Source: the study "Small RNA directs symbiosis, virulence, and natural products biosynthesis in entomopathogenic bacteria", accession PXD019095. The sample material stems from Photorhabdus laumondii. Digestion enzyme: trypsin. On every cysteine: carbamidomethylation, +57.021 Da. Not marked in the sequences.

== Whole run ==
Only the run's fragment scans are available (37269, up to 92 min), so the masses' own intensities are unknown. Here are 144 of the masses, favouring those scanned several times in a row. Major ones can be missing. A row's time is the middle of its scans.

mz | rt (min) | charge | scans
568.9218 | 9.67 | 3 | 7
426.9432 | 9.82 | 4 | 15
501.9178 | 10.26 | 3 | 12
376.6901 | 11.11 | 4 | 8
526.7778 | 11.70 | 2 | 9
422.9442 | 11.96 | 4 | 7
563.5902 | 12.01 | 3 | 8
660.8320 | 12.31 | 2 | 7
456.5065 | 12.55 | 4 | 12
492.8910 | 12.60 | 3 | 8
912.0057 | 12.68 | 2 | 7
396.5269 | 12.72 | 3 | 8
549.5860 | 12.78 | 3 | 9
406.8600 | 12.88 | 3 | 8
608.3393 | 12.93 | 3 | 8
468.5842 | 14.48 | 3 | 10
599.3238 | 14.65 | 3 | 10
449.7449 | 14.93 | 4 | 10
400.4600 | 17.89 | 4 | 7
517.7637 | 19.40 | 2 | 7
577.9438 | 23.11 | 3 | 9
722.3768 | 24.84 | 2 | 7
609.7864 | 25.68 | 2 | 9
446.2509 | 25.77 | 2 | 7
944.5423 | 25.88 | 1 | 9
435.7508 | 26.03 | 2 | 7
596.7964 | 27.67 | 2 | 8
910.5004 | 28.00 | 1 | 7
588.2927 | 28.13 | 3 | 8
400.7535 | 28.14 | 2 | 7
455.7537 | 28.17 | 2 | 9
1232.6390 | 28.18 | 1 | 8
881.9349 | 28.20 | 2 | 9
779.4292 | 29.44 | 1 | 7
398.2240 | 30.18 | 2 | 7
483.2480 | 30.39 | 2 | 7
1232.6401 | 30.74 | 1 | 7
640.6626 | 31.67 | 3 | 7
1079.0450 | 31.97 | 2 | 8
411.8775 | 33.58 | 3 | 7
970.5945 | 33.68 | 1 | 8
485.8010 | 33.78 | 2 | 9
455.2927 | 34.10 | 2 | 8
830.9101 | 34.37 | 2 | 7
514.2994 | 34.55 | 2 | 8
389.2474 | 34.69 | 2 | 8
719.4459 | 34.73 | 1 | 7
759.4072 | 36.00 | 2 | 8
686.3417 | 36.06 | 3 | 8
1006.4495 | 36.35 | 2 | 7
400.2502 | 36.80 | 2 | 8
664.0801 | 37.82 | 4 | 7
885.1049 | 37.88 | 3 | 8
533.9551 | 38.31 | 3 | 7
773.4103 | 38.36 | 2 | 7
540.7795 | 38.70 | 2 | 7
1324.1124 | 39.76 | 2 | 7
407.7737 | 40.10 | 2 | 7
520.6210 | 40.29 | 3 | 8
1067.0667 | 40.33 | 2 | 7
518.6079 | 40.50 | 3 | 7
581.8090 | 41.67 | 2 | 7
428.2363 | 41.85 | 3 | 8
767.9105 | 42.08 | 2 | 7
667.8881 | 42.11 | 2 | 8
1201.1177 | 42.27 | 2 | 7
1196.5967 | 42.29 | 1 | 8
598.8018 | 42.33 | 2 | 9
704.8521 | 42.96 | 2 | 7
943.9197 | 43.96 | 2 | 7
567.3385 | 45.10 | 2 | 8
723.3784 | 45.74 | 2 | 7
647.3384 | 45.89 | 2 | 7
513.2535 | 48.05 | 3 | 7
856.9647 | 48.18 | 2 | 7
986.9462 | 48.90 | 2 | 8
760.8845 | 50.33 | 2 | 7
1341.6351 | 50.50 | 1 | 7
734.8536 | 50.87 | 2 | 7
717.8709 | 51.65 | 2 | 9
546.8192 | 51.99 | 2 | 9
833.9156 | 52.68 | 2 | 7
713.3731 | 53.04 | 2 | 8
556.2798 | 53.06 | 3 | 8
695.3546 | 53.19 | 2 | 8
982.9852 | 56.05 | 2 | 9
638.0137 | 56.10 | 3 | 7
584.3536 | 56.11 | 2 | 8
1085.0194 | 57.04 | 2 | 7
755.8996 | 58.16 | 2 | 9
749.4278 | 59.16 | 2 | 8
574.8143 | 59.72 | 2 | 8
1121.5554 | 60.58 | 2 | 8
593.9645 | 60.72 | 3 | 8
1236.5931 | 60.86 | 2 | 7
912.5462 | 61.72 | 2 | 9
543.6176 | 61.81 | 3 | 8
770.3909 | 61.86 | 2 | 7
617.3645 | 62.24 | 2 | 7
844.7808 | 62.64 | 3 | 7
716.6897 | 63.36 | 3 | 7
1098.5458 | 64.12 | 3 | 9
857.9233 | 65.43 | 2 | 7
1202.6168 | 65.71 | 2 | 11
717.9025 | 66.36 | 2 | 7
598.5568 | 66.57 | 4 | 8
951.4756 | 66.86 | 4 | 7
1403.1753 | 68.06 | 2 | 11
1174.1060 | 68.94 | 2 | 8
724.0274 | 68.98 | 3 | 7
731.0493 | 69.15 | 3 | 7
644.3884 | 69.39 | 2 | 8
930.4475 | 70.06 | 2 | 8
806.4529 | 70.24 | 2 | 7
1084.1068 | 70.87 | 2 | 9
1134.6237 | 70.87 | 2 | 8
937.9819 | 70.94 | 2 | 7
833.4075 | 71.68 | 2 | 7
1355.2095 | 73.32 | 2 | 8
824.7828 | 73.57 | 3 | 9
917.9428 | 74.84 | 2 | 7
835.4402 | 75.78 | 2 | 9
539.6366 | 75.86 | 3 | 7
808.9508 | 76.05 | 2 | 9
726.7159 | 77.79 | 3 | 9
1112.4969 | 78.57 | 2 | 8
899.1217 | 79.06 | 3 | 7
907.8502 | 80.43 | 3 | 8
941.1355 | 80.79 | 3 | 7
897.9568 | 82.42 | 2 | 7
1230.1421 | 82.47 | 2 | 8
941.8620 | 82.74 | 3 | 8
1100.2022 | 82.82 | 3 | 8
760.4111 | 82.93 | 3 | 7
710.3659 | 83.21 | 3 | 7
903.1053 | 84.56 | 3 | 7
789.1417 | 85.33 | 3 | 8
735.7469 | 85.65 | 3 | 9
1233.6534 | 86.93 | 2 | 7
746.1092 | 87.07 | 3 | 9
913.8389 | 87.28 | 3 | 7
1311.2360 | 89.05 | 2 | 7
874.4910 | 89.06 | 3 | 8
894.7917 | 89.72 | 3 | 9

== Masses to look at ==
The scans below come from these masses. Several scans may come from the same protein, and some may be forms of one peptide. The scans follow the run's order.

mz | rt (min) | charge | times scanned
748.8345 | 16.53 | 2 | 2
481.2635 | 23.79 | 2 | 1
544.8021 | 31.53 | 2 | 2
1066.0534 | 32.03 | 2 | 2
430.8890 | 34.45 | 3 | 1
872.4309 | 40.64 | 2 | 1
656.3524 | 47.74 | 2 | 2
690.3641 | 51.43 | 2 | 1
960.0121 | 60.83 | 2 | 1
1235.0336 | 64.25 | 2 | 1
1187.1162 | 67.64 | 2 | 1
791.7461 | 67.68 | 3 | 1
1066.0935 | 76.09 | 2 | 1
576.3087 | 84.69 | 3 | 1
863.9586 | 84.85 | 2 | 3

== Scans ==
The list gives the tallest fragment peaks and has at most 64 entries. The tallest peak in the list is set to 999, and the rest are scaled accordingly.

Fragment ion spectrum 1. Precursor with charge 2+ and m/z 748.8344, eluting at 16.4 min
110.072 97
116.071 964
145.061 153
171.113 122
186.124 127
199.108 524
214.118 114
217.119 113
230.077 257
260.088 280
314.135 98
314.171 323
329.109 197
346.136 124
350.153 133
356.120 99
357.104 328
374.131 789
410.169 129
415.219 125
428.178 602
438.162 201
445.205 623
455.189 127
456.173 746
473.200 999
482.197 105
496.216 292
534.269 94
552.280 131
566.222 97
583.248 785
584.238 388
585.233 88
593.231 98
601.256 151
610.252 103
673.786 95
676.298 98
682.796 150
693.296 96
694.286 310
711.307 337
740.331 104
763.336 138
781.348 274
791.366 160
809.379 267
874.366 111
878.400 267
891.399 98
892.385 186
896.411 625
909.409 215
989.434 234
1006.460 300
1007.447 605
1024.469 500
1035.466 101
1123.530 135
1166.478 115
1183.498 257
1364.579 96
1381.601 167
Assignments: 116.071 = y1 +P, 217.119 = y2 +T, 314.171 = y3 +P, 415.219 = y4 +T, 552.280 = y5 +H, 809.379 = y8 +GAE, 896.411 = y9 +S, 1024.469 = y10 +Q, 1123.530 = y11 +V, 145.061 = b2 +SG, 260.088 = b3 +D, 374.131 = b4 +N, 473.200 = b5 +V, 601.256 = b6 +Q, 1183.498 = b12, 1381.601 = b14 +PT, 199.108 = y2-H2O, 534.269 = y5-H2O, 791.366 = y8-H2O, 878.400 = y9-H2O, 1006.460 = y10-H2O, 1007.447 = y10-NH3, 356.120 = b4-H2O, 357.104 = b4-NH3, 455.189 = b5-H2O, 456.173 = b5-NH3, 583.248 = b6-H2O, 1166.478 = b12-NH3, 1364.579 = b14-NH3, 682.796 = b14-NH3(2+), 346.136 = a4, 445.205 = a5, 186.124 = internal NV-CO, 214.118 = internal NV, 230.077 = internal DN, 110.072 = imm(H)
Candidate peptides: {"SGDNVQSGAEHTPTP": "99%"}
Source protein: Outer membrane lipid asymmetry maintenance protein MlaD (mlaD, A0A6L9JHX6)

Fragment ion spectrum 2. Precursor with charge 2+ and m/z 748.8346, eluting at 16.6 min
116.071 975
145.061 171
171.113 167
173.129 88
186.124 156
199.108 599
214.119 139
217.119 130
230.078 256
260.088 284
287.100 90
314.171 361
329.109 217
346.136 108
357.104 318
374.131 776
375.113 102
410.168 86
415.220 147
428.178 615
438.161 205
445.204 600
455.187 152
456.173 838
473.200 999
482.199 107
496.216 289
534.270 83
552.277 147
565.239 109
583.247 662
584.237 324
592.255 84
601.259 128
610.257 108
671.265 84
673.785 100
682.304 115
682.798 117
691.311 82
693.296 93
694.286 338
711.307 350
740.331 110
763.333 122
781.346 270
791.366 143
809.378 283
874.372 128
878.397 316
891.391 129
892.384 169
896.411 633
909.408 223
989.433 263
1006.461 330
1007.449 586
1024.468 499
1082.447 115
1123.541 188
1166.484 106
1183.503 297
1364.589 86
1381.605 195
The same precursor as scan 1 and at about the same time. Recurring here: scan 1's y2, y3, y4, y5, y8, y9, y10 and y11.
Assignments: 116.071 = y1 +P, 217.119 = y2 +T, 314.171 = y3 +P, 415.220 = y4 +T, 552.277 = y5 +H, 809.378 = y8 +GAE, 896.411 = y9 +S, 1024.468 = y10 +Q, 1123.541 = y11 +V, 145.061 = b2 +SG, 260.088 = b3 +D, 374.131 = b4 +N, 473.200 = b5 +V, 601.259 = b6 +Q, 1082.447 = b11, 1183.503 = b12 +T, 592.255 = b12(2+), 1381.605 = b14 +PT, 691.311 = b14(2+), 199.108 = y2-H2O, 534.270 = y5-H2O, 791.366 = y8-H2O, 878.397 = y9-H2O, 1006.461 = y10-H2O, 1007.449 = y10-NH3, 357.104 = b4-NH3, 455.187 = b5-H2O, 456.173 = b5-NH3, 583.247 = b6-H2O, 584.237 = b6-NH3, 671.265 = b7-NH3, 1166.484 = b12-NH3, 1364.589 = b14-NH3, 682.304 = b14-H2O(2+), 682.798 = b14-NH3(2+), 346.136 = a4, 445.204 = a5, 740.331 = precursor-NH3(2+), 186.124 = internal NV-CO, 214.119 = internal NV, 230.078 = internal DN, 287.100 = internal GDN
Candidate peptides: {"SGDNVQSGAEHTPTP": "99%"}
Source protein: Outer membrane lipid asymmetry maintenance protein MlaD (mlaD, A0A6L9JHX6)

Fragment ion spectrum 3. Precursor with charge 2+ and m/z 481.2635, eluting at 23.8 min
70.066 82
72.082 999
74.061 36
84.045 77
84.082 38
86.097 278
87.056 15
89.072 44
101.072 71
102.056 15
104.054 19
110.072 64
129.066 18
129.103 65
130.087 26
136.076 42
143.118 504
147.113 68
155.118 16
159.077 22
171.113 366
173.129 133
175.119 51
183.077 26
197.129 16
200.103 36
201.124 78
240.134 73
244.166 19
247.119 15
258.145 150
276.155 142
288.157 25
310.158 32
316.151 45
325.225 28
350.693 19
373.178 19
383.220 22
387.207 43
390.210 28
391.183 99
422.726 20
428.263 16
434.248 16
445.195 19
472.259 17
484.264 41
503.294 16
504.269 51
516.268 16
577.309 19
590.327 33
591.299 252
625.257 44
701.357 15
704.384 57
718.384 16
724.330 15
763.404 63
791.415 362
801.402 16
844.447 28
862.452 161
Assignments: 147.113 = y1 +K, 276.155 = y2 +E, 391.183 = y3 +D, 504.269 = y4 +L, 591.299 = y5 +S, 704.384 = y6 +I, 791.415 = y7 +S, 862.452 = y8 +A, 171.113 = b2 +VA, 258.145 = b3 +S, 129.103 = y1-H2O, 130.087 = y1-NH3, 373.178 = y3-H2O, 387.207 = y7-H2O(2+), 844.447 = y8-H2O, 422.726 = y8-H2O(2+), 240.134 = b3-H2O, 143.118 = a2, 472.259 = precursor-H2O(2+), 159.077 = internal AS, 173.129 = internal SI-CO, 201.124 = internal SI, 288.157 = internal SIS, 316.151 = internal SLD, 445.195 = internal SLDE, 72.082 = imm(V), 84.045 = imm(E-H2O), 84.082 = imm(K-NH3), 86.097 = imm(L/I), 102.056 = imm(E)
Candidate peptides: {"VASISLDEK": "99%"}
Source protein: Outer membrane lipid asymmetry maintenance protein MlaD (mlaD, A0A6L9JHX6)

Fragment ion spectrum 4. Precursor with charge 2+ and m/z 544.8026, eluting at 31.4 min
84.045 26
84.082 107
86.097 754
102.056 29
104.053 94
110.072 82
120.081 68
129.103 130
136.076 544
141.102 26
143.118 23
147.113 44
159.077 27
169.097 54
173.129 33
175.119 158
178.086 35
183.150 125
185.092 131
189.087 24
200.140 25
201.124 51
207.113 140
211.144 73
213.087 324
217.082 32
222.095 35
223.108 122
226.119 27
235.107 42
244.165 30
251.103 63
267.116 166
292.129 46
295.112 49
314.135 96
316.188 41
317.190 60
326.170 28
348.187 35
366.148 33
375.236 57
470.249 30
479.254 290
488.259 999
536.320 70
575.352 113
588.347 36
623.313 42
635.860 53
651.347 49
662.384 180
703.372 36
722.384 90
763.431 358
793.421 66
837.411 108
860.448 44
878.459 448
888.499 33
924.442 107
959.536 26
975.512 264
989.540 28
Assignments: 175.119 = y1 +R, 375.236 = y3 +SI, 575.352 = y5 +SL, 662.384 = y6 +S, 763.431 = y7 +T, 878.459 = y8 +D, 975.512 = y9 +P, 488.259 = y9(2+), 211.144 = b2 +IP, 326.170 = b3 +D, 860.448 = y8-H2O, 479.254 = y9-H2O(2+), 183.150 = a2, 173.129 = internal SL-CO, 185.092 = internal PD-CO, 189.087 = internal TS, 201.124 = internal SL, 213.087 = internal PD, 217.082 = internal DT, 314.135 = internal PDT, 86.097 = imm(L/I)
Candidate peptides: {"IPDTSSLSIR": "99%"}
Source protein: Outer membrane lipid asymmetry maintenance protein MlaD (mlaD, A0A6L9JHX6)
Probable second peptide in the scan: YSDADLTFR [z=2] - 251.103 = b2, 536.320 = y4, 651.347 = y5, 722.384 = y6, 837.411 = y7, 924.442 = y8

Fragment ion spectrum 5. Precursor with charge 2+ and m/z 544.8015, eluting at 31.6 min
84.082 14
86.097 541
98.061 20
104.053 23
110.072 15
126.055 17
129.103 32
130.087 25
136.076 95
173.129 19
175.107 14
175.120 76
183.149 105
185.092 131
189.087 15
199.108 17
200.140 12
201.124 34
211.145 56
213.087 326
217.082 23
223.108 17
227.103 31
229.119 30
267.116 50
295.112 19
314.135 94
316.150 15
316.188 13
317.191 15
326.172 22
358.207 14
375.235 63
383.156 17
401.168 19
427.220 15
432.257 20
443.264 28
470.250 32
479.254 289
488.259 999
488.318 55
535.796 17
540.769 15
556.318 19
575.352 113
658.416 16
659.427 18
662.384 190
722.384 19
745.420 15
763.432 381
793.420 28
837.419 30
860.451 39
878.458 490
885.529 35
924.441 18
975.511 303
The same precursor as scan 4 and at about the same time. The peaks in common include that scan's y1, y3, y5, y6, y7, y8, y9 and y9(2+).
Assignments: 175.120 = y1 +R, 375.235 = y3 +SI, 488.318 = y4 +L, 575.352 = y5 +S, 662.384 = y6 +S, 763.432 = y7 +T, 878.458 = y8 +D, 975.511 = y9 +P, 488.259 = y9(2+), 211.145 = b2 +IP, 326.172 = b3 +D, 427.220 = b4 +T, 358.207 = y3-NH3, 745.420 = y7-H2O, 860.451 = y8-H2O, 479.254 = y9-H2O(2+), 183.149 = a2, 535.796 = precursor-H2O(2+), 173.129 = internal SL-CO, 185.092 = internal PD-CO, 189.087 = internal TS, 201.124 = internal SL, 213.087 = internal PD, 217.082 = internal DT, 314.135 = internal PDT, 401.168 = internal PDTS, 86.097 = imm(L/I)
Candidate peptides: {"IPDTSSLSIR": "99%"}
Source protein: Outer membrane lipid asymmetry maintenance protein MlaD (mlaD, A0A6L9JHX6)

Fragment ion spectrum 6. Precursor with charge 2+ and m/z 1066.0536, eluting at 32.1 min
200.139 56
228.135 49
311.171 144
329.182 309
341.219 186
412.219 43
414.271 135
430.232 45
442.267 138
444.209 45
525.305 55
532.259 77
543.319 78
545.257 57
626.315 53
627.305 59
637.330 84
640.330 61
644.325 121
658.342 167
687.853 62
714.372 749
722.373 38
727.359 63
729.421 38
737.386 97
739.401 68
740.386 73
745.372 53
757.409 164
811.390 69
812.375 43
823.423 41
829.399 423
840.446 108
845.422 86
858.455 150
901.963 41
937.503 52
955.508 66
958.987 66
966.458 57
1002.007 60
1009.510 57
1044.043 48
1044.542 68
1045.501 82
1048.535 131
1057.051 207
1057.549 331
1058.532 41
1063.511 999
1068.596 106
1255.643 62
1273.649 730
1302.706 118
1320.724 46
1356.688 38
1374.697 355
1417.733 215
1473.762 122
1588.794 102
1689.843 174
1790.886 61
Assignments: nothing assigned
Candidate peptides: unidentified

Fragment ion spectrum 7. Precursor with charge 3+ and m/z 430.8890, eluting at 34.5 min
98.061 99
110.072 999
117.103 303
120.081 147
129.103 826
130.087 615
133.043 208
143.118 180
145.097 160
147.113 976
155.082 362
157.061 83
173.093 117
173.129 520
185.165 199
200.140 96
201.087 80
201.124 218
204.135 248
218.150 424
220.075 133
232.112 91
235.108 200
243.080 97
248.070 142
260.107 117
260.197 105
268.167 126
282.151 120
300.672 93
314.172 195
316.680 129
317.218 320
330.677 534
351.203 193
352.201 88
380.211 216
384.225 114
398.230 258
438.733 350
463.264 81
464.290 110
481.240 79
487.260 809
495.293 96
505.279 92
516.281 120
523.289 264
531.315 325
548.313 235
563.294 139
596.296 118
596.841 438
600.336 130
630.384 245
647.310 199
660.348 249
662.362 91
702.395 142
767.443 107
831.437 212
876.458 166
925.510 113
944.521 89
Assignments: 147.113 = y1 +K, 204.135 = y2 +G, 351.203 = y3 +F, 464.290 = y4 +L, 702.395 = y6 +TH, 831.437 = y7 +E, 944.521 = y8 +L, 516.281 = y9(2+) +S, 596.296 = y10(2+) +C, 260.107 = b2 +VC, 129.103 = y1-H2O, 130.087 = y1-NH3, 232.112 = a2, 352.201 = internal THL, 481.240 = internal LETH, 110.072 = imm(H), 120.081 = imm(F), 133.043 = imm(C(cam))
Candidate peptides: {"VCSLETHLFGK": "99%"}
Source protein: PAS domain-containing protein (GPY51_04680, A0A6L9JKI5)

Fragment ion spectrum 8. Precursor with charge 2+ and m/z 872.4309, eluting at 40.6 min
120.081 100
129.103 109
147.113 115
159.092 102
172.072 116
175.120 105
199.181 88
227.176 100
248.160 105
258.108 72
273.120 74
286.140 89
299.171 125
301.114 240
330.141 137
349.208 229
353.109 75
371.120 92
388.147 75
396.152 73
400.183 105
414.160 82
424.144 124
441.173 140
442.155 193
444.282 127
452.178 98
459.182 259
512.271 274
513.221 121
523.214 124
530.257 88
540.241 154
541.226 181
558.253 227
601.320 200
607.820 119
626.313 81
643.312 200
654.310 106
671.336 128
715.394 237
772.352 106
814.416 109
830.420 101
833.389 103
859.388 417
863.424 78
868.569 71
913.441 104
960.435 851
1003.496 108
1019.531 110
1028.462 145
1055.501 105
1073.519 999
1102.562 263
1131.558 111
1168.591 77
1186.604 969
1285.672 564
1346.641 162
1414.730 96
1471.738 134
Assignments: 147.113 = y1 +K, 248.160 = y2 +T, 349.208 = y3 +T, 512.271 = y4 +Y, 643.312 = y5 +M, 772.352 = y6 +E, 859.388 = y7 +S, 960.435 = y8 +T, 1073.519 = y9 +L, 1186.604 = y10 +I, 1285.672 = y11 +V, 1471.738 = y13 +GE, 273.120 = b3 +ASN, 330.141 = b4 +G, 459.182 = b5 +E, 558.253 = b6 +V, 671.336 = b7 +I, 129.103 = y1-H2O, 1055.501 = y9-H2O, 1168.591 = y10-H2O, 441.173 = b5-H2O, 442.155 = b5-NH3, 540.241 = b6-H2O, 541.226 = b6-NH3, 654.310 = b7-NH3, 530.257 = a6, 863.424 = precursor-H2O(2+), 172.072 = internal NG, 199.181 = internal IL-CO, 227.176 = internal IL, 286.140 = internal GEV, 301.114 = internal NGE, 388.147 = internal SNGE, 400.183 = internal NGEV
Candidate peptides: {"ASNGEVILTSEMYTTK": "99%"}
Source protein: UPF0339 protein plu2779 (plu2779, Q7N3D8)

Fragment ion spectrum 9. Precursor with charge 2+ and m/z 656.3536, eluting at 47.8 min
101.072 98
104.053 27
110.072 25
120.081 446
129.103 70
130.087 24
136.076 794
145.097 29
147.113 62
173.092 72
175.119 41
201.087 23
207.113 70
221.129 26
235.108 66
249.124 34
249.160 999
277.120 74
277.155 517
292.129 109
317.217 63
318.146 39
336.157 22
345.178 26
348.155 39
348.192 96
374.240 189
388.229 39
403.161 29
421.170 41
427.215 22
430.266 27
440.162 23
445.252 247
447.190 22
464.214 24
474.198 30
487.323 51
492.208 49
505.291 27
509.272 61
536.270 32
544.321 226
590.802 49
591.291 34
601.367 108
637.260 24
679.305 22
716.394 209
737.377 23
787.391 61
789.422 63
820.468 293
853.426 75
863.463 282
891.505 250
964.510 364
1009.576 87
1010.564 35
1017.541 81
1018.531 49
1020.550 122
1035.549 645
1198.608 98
Assignments: 147.113 = y1 +K, 317.217 = y3 +GL, 374.240 = y4 +G, 487.323 = y5 +I, 601.367 = y6 +N, 716.394 = y7 +D, 863.463 = y8 +F, 964.510 = y9 +T, 1035.549 = y10 +A, 1198.608 = y11 +Y, 277.155 = b2 +LY, 348.192 = b3 +A, 129.103 = y1-H2O, 130.087 = y1-NH3, 1017.541 = y10-H2O, 509.272 = y10-H2O(2+), 590.802 = y11-H2O(2+), 591.291 = y11-NH3(2+), 249.160 = a2, 145.097 = internal AT-CO, 173.092 = internal AT, 207.113 = internal YA-CO, 221.129 = internal TF-CO, 235.108 = internal YA, 249.124 = internal TF, 318.146 = internal YAT-H2O, 336.157 = internal YAT, 120.081 = imm(F), 136.076 = imm(Y), 1018.531 = y10-H2O+i
Candidate peptides: {"LYATFDNIGGLK": "99%"}
Source protein: Outer membrane lipid asymmetry maintenance protein MlaD (mlaD, A0A6L9JHX6)

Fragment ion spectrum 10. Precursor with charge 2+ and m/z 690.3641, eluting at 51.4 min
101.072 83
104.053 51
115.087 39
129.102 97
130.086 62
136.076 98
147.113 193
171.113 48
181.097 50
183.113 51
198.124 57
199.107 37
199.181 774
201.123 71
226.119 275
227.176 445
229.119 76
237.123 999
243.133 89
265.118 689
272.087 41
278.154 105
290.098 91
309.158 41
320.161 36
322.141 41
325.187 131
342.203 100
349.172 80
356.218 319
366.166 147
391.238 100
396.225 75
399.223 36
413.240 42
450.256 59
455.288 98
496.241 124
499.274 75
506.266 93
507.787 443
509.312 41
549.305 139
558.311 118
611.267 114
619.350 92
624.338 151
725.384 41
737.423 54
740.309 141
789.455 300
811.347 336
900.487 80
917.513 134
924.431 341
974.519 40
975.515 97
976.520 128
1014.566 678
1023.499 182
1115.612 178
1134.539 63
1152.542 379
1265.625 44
Assignments: 147.113 = y1 +K, 278.154 = y2 +M, 391.238 = y3 +I, 506.266 = y4 +D, 619.350 = y5 +L, 789.455 = y7 +VA, 917.513 = y8 +Q, 1014.566 = y9 +P, 507.787 = y9(2+), 1115.612 = y10 +T, 558.311 = y10(2+), 265.118 = b2 +TY, 366.166 = b3 +T, 129.102 = y1-H2O, 130.086 = y1-NH3, 900.487 = y8-NH3, 450.256 = y8-H2O(2+), 499.274 = y9-NH3(2+), 549.305 = y10-H2O(2+), 237.123 = a2, 171.113 = internal VA, 181.097 = internal TP-H2O, 198.124 = internal PQ-CO, 199.107 = internal TP, 201.123 = internal LD-CO, 226.119 = internal PQ, 229.119 = internal LD, 325.187 = internal PQV, 342.203 = internal LDI, 396.225 = internal PQVA, 399.223 = internal VALD, 413.240 = internal ALDI, 509.312 = internal PQVAL, 624.338 = internal PQVALD, 101.072 = imm(Q), 104.053 = imm(M), 136.076 = imm(Y)
Candidate peptides: {"TYTPQVALDIMK": "99%"}
Source protein: Outer membrane lipid asymmetry maintenance protein MlaD (mlaD, A0A6L9JHX6)
Probable second peptide in the scan: IIEVLAEDFSDK [z=2] - 227.176 = b2, 349.172 = y3, 356.218 = b3, 455.288 = b4, 496.241 = y4, 611.267 = y5, 740.309 = y6, 811.347 = y7, 924.431 = y8, 1023.499 = y9, 1152.542 = y10, 1265.625 = y11

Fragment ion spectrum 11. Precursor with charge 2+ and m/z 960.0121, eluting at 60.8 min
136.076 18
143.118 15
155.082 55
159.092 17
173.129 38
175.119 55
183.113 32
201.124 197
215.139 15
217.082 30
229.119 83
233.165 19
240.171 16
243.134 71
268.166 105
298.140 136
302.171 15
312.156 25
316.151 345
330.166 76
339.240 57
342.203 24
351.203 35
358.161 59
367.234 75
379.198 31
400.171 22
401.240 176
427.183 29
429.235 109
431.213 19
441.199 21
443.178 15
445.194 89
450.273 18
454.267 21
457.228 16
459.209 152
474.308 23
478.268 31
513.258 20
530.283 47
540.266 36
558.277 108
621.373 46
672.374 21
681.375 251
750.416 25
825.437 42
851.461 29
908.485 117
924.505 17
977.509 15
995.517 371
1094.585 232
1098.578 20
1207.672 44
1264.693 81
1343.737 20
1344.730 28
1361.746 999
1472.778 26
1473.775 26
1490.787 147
Assignments: 175.119 = y1 +R, 474.308 = y4 +SLV, 621.373 = y5 +F, 750.416 = y6 +E, 851.461 = y7 +T, 908.485 = y8 +G, 995.517 = y9 +S, 1094.585 = y10 +V, 1207.672 = y11 +L, 1264.693 = y12 +G, 1361.746 = y13 +P, 681.375 = y13(2+), 1490.787 = y14 +E, 201.124 = b2 +VT, 316.151 = b3 +D, 429.235 = b4 +I, 558.277 = b5 +E, 825.437 = b8 +PGL, 924.505 = b9 +V, 977.509 = y9-H2O, 1343.737 = y13-H2O, 1344.730 = y13-NH3, 672.374 = y13-H2O(2+), 1472.778 = y14-H2O, 183.113 = b2-H2O, 298.140 = b3-H2O, 540.266 = b5-H2O, 173.129 = a2, 401.240 = a4, 530.283 = a5, 155.082 = internal PG, 215.139 = internal IE-CO, 217.082 = internal TD, 229.119 = internal DI, 243.134 = internal IE, 268.166 = internal PGL, 312.156 = internal TDI-H2O, 330.166 = internal TDI, 358.161 = internal DIE, 367.234 = internal PGLV, 454.267 = internal PGLVS, 459.209 = internal TDIE, 1473.775 = y14-H2O+i
Candidate peptides: {"VTDIEPGLVSGTEFSLVR": "99%"}
Source protein: Bifunctional NADP-dependent 3-hydroxy acid dehydrogenase/3-hydroxypropionate dehydrogenase YdfG (ydfG, A0A6L9JL48)

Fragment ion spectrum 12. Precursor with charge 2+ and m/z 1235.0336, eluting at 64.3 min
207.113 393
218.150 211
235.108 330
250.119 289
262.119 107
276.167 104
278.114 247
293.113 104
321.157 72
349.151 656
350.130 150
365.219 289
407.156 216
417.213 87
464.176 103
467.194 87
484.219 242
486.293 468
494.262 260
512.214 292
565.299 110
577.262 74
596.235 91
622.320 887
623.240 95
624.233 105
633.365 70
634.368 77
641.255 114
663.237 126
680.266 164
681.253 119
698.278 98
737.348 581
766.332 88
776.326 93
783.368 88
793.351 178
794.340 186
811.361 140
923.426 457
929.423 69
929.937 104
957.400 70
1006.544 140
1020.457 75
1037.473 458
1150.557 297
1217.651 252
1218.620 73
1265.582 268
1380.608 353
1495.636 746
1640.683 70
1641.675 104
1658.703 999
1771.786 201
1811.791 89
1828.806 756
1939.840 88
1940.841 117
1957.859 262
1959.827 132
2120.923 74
Assignments: 218.150 = y2 +AK, 365.219 = y3 +F, 494.262 = y4 +E, 565.299 = y5 +A, 622.320 = y6 +G, 737.348 = y7 +D, 923.426 = y8 +W, 1037.473 = y9 +N, 1150.557 = y10 +L, 1265.582 = y11 +D, 1380.608 = y12 +D, 1495.636 = y13 +D, 1658.703 = y14 +Y, 1771.786 = y15 +L, 1828.806 = y16 +G, 1957.859 = y17 +E, 2120.923 = y18 +Y, 235.108 = b2 +SF, 349.151 = b3 +N, 512.214 = b4 +Y, 641.255 = b5 +E, 698.278 = b6 +G, 811.361 = b7 +L, 1640.683 = y14-H2O, 1641.675 = y14-NH3, 1811.791 = y16-NH3, 1939.840 = y17-H2O, 624.233 = b5-NH3, 680.266 = b6-H2O, 681.253 = b6-NH3, 793.351 = b7-H2O, 794.340 = b7-NH3, 957.400 = b8-NH3, 207.113 = a2, 321.157 = a3, 484.219 = a4, 783.368 = a7, 250.119 = internal NY-CO, 262.119 = internal FN, 278.114 = internal NY, 293.113 = internal YE, 350.130 = internal YEG, 407.156 = internal NYE, 464.176 = internal NYEG, 1940.841 = y17-H2O+i
Candidate peptides: {"SFNYEGLYDDDLNWDGAEFAK": "99%"}
Source protein: PAS domain-containing protein (GPY51_04680, A0A6L9JKI5)

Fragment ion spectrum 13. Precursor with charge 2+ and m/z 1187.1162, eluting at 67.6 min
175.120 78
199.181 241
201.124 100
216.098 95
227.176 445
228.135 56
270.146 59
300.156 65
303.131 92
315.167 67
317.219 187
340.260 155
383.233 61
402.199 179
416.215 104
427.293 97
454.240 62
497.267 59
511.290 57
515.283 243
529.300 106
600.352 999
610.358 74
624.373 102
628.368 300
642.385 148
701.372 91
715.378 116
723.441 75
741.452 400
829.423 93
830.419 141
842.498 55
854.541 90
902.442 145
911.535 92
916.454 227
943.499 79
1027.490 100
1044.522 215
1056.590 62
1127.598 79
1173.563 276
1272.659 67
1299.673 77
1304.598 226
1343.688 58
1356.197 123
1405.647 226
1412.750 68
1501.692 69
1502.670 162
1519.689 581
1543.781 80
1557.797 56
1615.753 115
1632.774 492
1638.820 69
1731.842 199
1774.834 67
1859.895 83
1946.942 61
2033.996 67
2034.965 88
Assignments: 317.219 = y3 +GIK, 600.352 = y5 +PW, 715.378 = y6 +D, 829.423 = y7 +N, 916.454 = y8 +S, 1044.522 = y9 +Q, 1173.563 = y10 +E, 1304.598 = y11 +M, 1405.647 = y12 +T, 1519.689 = y13 +N, 1632.774 = y14 +I, 1731.842 = y15 +V, 1859.895 = y16 +Q, 1946.942 = y17 +S, 227.176 = b2 +LI, 340.260 = b3 +I, 427.293 = b4 +S, 642.385 = b6 +SQ, 741.452 = b7 +V, 854.541 = b8 +I, 1027.490 = y9-NH3, 1502.670 = y13-NH3, 1615.753 = y14-NH3, 624.373 = b6-H2O, 723.441 = b7-H2O, 199.181 = a2, 201.124 = internal IS, 216.098 = internal SQ, 228.135 = internal QV, 303.131 = internal SSQ, 315.167 = internal SQV, 402.199 = internal SSQV, 416.215 = internal ISSQ, 454.240 = internal PWGI
Candidate peptides: {"LIISSQVINTMEQSNDPWGIK": "99%"}
Source protein: PAS domain-containing protein (GPY51_04680, A0A6L9JKI5)

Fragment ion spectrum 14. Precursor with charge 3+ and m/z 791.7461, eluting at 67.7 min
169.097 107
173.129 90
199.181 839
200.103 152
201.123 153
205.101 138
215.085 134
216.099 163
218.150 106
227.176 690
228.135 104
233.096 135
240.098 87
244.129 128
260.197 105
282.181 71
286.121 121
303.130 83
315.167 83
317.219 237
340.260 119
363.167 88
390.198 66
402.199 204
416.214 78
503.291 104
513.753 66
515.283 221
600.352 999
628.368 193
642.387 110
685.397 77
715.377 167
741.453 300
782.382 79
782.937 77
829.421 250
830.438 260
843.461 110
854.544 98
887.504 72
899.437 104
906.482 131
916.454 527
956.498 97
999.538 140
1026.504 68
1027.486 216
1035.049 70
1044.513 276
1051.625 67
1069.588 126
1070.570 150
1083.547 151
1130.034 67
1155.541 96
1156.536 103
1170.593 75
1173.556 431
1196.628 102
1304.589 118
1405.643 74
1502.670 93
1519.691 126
Same neutral mass as scan 13, in a different charge state and at about the same time. The peaks in common include that scan's y6, y7, y8, y9, y10, y11, y12 and y13.
Assignments: 260.197 = y2 +IK, 317.219 = y3 +G, 600.352 = y5 +PW, 715.377 = y6 +D, 829.421 = y7 +N, 916.454 = y8 +S, 1044.513 = y9 +Q, 1173.556 = y10 +E, 1304.589 = y11 +M, 1405.643 = y12 +T, 1519.691 = y13 +N, 227.176 = b2 +LI, 340.260 = b3 +I, 642.387 = b6 +SSQ, 741.453 = b7 +V, 854.544 = b8 +I, 1026.504 = y9-H2O, 1027.486 = y9-NH3, 513.753 = y9-H2O(2+), 1155.541 = y10-H2O, 1156.536 = y10-NH3, 1502.670 = y13-NH3, 1051.625 = b10-H2O, 199.181 = a2, 173.129 = internal IS-CO, 201.123 = internal IS, 205.101 = internal TM-CO, 215.085 = internal TM-H2O, 216.099 = internal SQ, 228.135 = internal QV, 233.096 = internal TM, 303.130 = internal SSQ, 315.167 = internal SQV, 402.199 = internal SSQV, 416.214 = internal ISSQ, 830.438 = y7+i
Candidate peptides: {"LIISSQVINTMEQSNDPWGIK": "99%"}
Source protein: PAS domain-containing protein (GPY51_04680, A0A6L9JKI5)

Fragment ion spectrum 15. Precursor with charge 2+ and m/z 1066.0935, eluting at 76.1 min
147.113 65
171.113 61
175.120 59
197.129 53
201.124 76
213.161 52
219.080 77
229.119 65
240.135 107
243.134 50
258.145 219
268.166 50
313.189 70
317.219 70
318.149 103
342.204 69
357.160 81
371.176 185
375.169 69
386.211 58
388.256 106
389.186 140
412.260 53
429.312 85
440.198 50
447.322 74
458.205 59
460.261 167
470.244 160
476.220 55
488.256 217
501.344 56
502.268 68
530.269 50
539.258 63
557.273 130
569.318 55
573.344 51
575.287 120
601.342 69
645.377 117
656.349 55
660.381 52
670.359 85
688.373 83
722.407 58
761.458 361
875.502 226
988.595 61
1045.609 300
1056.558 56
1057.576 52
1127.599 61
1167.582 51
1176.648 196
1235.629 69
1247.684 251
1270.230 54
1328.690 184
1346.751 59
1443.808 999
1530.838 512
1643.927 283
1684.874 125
Assignments: 147.113 = y1 +K, 317.219 = y3 +GI, 388.256 = y4 +A, 501.344 = y5 +L, 761.458 = y7 +PY, 875.502 = y8 +N, 988.595 = y9 +I, 1045.609 = y10 +G, 1176.648 = y11 +M, 1247.684 = y12 +A, 1346.751 = y13 +V, 1443.808 = y14 +P, 722.407 = y14(2+), 1530.838 = y15 +S, 1643.927 = y16 +L, 171.113 = b2 +GL, 258.145 = b3 +S, 389.186 = b4 +M, 488.256 = b5 +V, 601.342 = b6 +L, 688.373 = b7 +S, 240.135 = b3-H2O, 371.176 = b4-H2O, 470.244 = b5-H2O, 670.359 = b7-H2O, 460.261 = a5, 573.344 = a6, 660.381 = a7, 1057.576 = precursor-NH3(2+), 197.129 = internal PV, 201.124 = internal LS, 213.161 = internal VL, 219.080 = internal SM, 268.166 = internal PVA, 318.149 = internal SMV, 375.169 = internal NPY, 502.268 = internal PYLAG, 569.318 = internal PVAMGI
Candidate peptides: {"GLSMVLSPVAMGINPYLAGIK": "90%"}
Source protein: Aminodeoxychorismate lyase (pabC, A0A6L9JIY1)

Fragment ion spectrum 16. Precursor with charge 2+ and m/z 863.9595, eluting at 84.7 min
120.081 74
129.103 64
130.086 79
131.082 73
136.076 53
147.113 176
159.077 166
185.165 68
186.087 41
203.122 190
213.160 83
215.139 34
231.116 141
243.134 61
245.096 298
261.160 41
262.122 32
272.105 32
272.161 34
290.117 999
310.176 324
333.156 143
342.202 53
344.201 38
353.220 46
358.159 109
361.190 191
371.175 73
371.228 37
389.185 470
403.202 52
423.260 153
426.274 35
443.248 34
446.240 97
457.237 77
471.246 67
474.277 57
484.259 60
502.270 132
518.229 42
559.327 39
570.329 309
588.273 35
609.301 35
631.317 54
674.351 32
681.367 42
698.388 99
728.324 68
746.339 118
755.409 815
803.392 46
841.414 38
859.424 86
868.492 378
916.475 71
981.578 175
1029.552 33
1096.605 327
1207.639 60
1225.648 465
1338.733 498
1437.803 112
Assignments: 147.113 = y1 +K, 310.176 = y2 +Y, 423.260 = y3 +L, 570.329 = y4 +F, 698.388 = y5 +Q, 755.409 = y6 +G, 868.492 = y7 +I, 981.578 = y8 +L, 1096.605 = y9 +D, 1225.648 = y10 +E, 1338.733 = y11 +L, 1437.803 = y12 +V, 159.077 = b2 +SA, 290.117 = b3 +M, 389.185 = b4 +V, 502.270 = b5 +L, 631.317 = b6 +E, 746.339 = b7 +D, 859.424 = b8 +L, 129.103 = y1-H2O, 130.086 = y1-NH3, 681.367 = y5-NH3, 1207.639 = y10-H2O, 272.105 = b3-H2O, 371.175 = b4-H2O, 484.259 = b5-H2O, 728.324 = b7-H2O, 841.414 = b8-H2O, 131.082 = a2, 262.122 = a3, 361.190 = a4, 474.277 = a5, 185.165 = internal VL-CO, 186.087 = internal GQ, 203.122 = internal MV-CO, 213.160 = internal VL, 215.139 = internal LE-CO, 231.116 = internal MV, 243.134 = internal LE, 261.160 = internal FL, 333.156 = internal GQF, 342.202 = internal VLE, 344.201 = internal MVL, 358.159 = internal LED, 446.240 = internal IGQF, 457.237 = internal VLED, 471.246 = internal LEDL, 120.081 = imm(F), 136.076 = imm(Y)
Candidate peptides: {"SAMVLEDLIGQFLYK": "99%"}
Source protein: Outer membrane lipid asymmetry maintenance protein MlaD (mlaD, A0A6L9JHX6)

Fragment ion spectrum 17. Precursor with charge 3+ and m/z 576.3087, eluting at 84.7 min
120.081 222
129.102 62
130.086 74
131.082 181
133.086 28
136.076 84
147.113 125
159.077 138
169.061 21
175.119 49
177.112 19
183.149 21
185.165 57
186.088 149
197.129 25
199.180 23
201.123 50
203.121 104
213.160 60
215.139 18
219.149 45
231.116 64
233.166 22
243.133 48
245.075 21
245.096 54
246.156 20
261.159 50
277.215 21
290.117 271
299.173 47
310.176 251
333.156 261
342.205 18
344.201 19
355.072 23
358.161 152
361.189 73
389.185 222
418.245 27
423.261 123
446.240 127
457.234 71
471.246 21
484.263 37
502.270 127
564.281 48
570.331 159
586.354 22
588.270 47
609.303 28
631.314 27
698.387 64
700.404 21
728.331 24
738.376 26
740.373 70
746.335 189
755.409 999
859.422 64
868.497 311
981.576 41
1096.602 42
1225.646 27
Same neutral mass as scan 16, at another charge and at about the same time. The peaks in common include scan 16's y3, y4, y5, y6, y7, y8, y9 and y10.
Assignments: 147.113 = y1 +K, 310.176 = y2 +Y, 423.261 = y3 +L, 570.331 = y4 +F, 698.387 = y5 +Q, 755.409 = y6 +G, 868.497 = y7 +I, 981.576 = y8 +L, 1096.602 = y9 +D, 1225.646 = y10 +E, 159.077 = b2 +SA, 290.117 = b3 +M, 389.185 = b4 +V, 502.270 = b5 +L, 631.314 = b6 +E, 746.335 = b7 +D, 859.422 = b8 +L, 129.102 = y1-H2O, 130.086 = y1-NH3, 738.376 = y6-NH3, 484.263 = b5-H2O, 728.331 = b7-H2O, 131.082 = a2, 361.189 = a4, 185.165 = internal VL-CO, 186.088 = internal GQ, 203.121 = internal MV-CO, 213.160 = internal VL, 215.139 = internal LE-CO, 231.116 = internal MV, 233.166 = internal FL-CO, 243.133 = internal LE, 245.075 = internal ED, 261.159 = internal FL, 299.173 = internal IGQ, 333.156 = internal GQF, 342.205 = internal VLE, 344.201 = internal MVL, 358.161 = internal LED, 446.240 = internal IGQF, 457.234 = internal VLED, 471.246 = internal LEDL, 120.081 = imm(F), 136.076 = imm(Y)
Candidate peptides: {"SAMVLEDLIGQFLYK": "99%"}
Source protein: Outer membrane lipid asymmetry maintenance protein MlaD (mlaD, A0A6L9JHX6)

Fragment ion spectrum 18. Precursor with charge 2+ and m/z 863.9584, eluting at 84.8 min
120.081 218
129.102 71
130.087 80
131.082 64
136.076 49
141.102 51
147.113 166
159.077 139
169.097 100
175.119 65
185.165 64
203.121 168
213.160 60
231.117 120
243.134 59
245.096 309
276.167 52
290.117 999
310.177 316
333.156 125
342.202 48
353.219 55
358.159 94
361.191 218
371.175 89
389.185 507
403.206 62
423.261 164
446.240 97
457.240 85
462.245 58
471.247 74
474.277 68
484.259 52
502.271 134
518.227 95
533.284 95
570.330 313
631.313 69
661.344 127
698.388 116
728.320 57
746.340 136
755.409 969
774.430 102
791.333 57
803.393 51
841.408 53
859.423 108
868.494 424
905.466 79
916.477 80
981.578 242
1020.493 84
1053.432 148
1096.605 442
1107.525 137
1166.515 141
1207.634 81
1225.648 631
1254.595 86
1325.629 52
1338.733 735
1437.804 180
The same neutral mass as scan 17, at another charge and at about the same time. Recurring here: scan 17's y3, y4, y5, y6, y7, y8, y9 and y10.
Assignments: 147.113 = y1 +K, 310.177 = y2 +Y, 423.261 = y3 +L, 570.330 = y4 +F, 698.388 = y5 +Q, 755.409 = y6 +G, 868.494 = y7 +I, 981.578 = y8 +L, 1096.605 = y9 +D, 1225.648 = y10 +E, 1338.733 = y11 +L, 1437.804 = y12 +V, 159.077 = b2 +SA, 290.117 = b3 +M, 389.185 = b4 +V, 502.271 = b5 +L, 631.313 = b6 +E, 746.340 = b7 +D, 859.423 = b8 +L, 129.102 = y1-H2O, 130.087 = y1-NH3, 1207.634 = y10-H2O, 371.175 = b4-H2O, 484.259 = b5-H2O, 841.408 = b8-H2O, 131.082 = a2, 361.191 = a4, 474.277 = a5, 185.165 = internal VL-CO, 203.121 = internal MV-CO, 213.160 = internal VL, 231.117 = internal MV, 243.134 = internal LE, 333.156 = internal GQF, 342.202 = internal VLE, 358.159 = internal LED, 446.240 = internal IGQF, 471.247 = internal LEDL, 120.081 = imm(F), 136.076 = imm(Y)
Candidate peptides: {"SAMVLEDLIGQFLYK": "99%"}
Source protein: Outer membrane lipid asymmetry maintenance protein MlaD (mlaD, A0A6L9JHX6)

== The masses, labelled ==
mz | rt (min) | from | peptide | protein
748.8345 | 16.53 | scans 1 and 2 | SGDNVQSGAEHTPTP | mlaD
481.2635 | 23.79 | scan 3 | VASISLDEK | mlaD
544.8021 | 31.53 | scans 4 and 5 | IPDTSSLSIR | mlaD
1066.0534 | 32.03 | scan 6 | no label | -
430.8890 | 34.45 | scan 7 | VCSLETHLFGK | PAS domain-containing protein (A0A6L9JKI5)
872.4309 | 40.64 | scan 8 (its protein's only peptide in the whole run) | ASNGEVILTSEMYTTK | plu2779 (rests on one peptide)
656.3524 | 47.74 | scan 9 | LYATFDNIGGLK | mlaD
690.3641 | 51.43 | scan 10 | TYTPQVALDIMK | mlaD
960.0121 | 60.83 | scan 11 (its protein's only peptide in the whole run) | VTDIEPGLVSGTEFSLVR | ydfG (rests on one peptide)
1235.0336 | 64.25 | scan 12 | SFNYEGLYDDDLNWDGAEFAK | PAS domain-containing protein (A0A6L9JKI5)
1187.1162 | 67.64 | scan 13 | LIISSQVINTMEQSNDPWGIK | PAS domain-containing protein (A0A6L9JKI5)
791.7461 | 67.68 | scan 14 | LIISSQVINTMEQSNDPWGIK | PAS domain-containing protein (A0A6L9JKI5)
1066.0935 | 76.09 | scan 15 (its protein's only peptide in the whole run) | GLSMVLSPVAMGINPYLAGIK | pabC (rests on one peptide)
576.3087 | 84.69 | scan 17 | SAMVLEDLIGQFLYK | mlaD
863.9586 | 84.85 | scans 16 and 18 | SAMVLEDLIGQFLYK | mlaD

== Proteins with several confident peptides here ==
- Scans 1, 2, 3, 4, 5, 9, 10, 16, 17 and 18: 6 peptides of Outer membrane lipid asymmetry maintenance protein MlaD (mlaD, A0A6L9JHX6). These scans cover residues 42-53, 68-88, 93-102 and 139-168 of its 168 residues.
- Scans 7, 12, 13 and 14: 3 peptides of PAS domain-containing protein (GPY51_04680, A0A6L9JKI5). These scans cover residues 5-25, 48-68 and 84-94 of its 227 residues.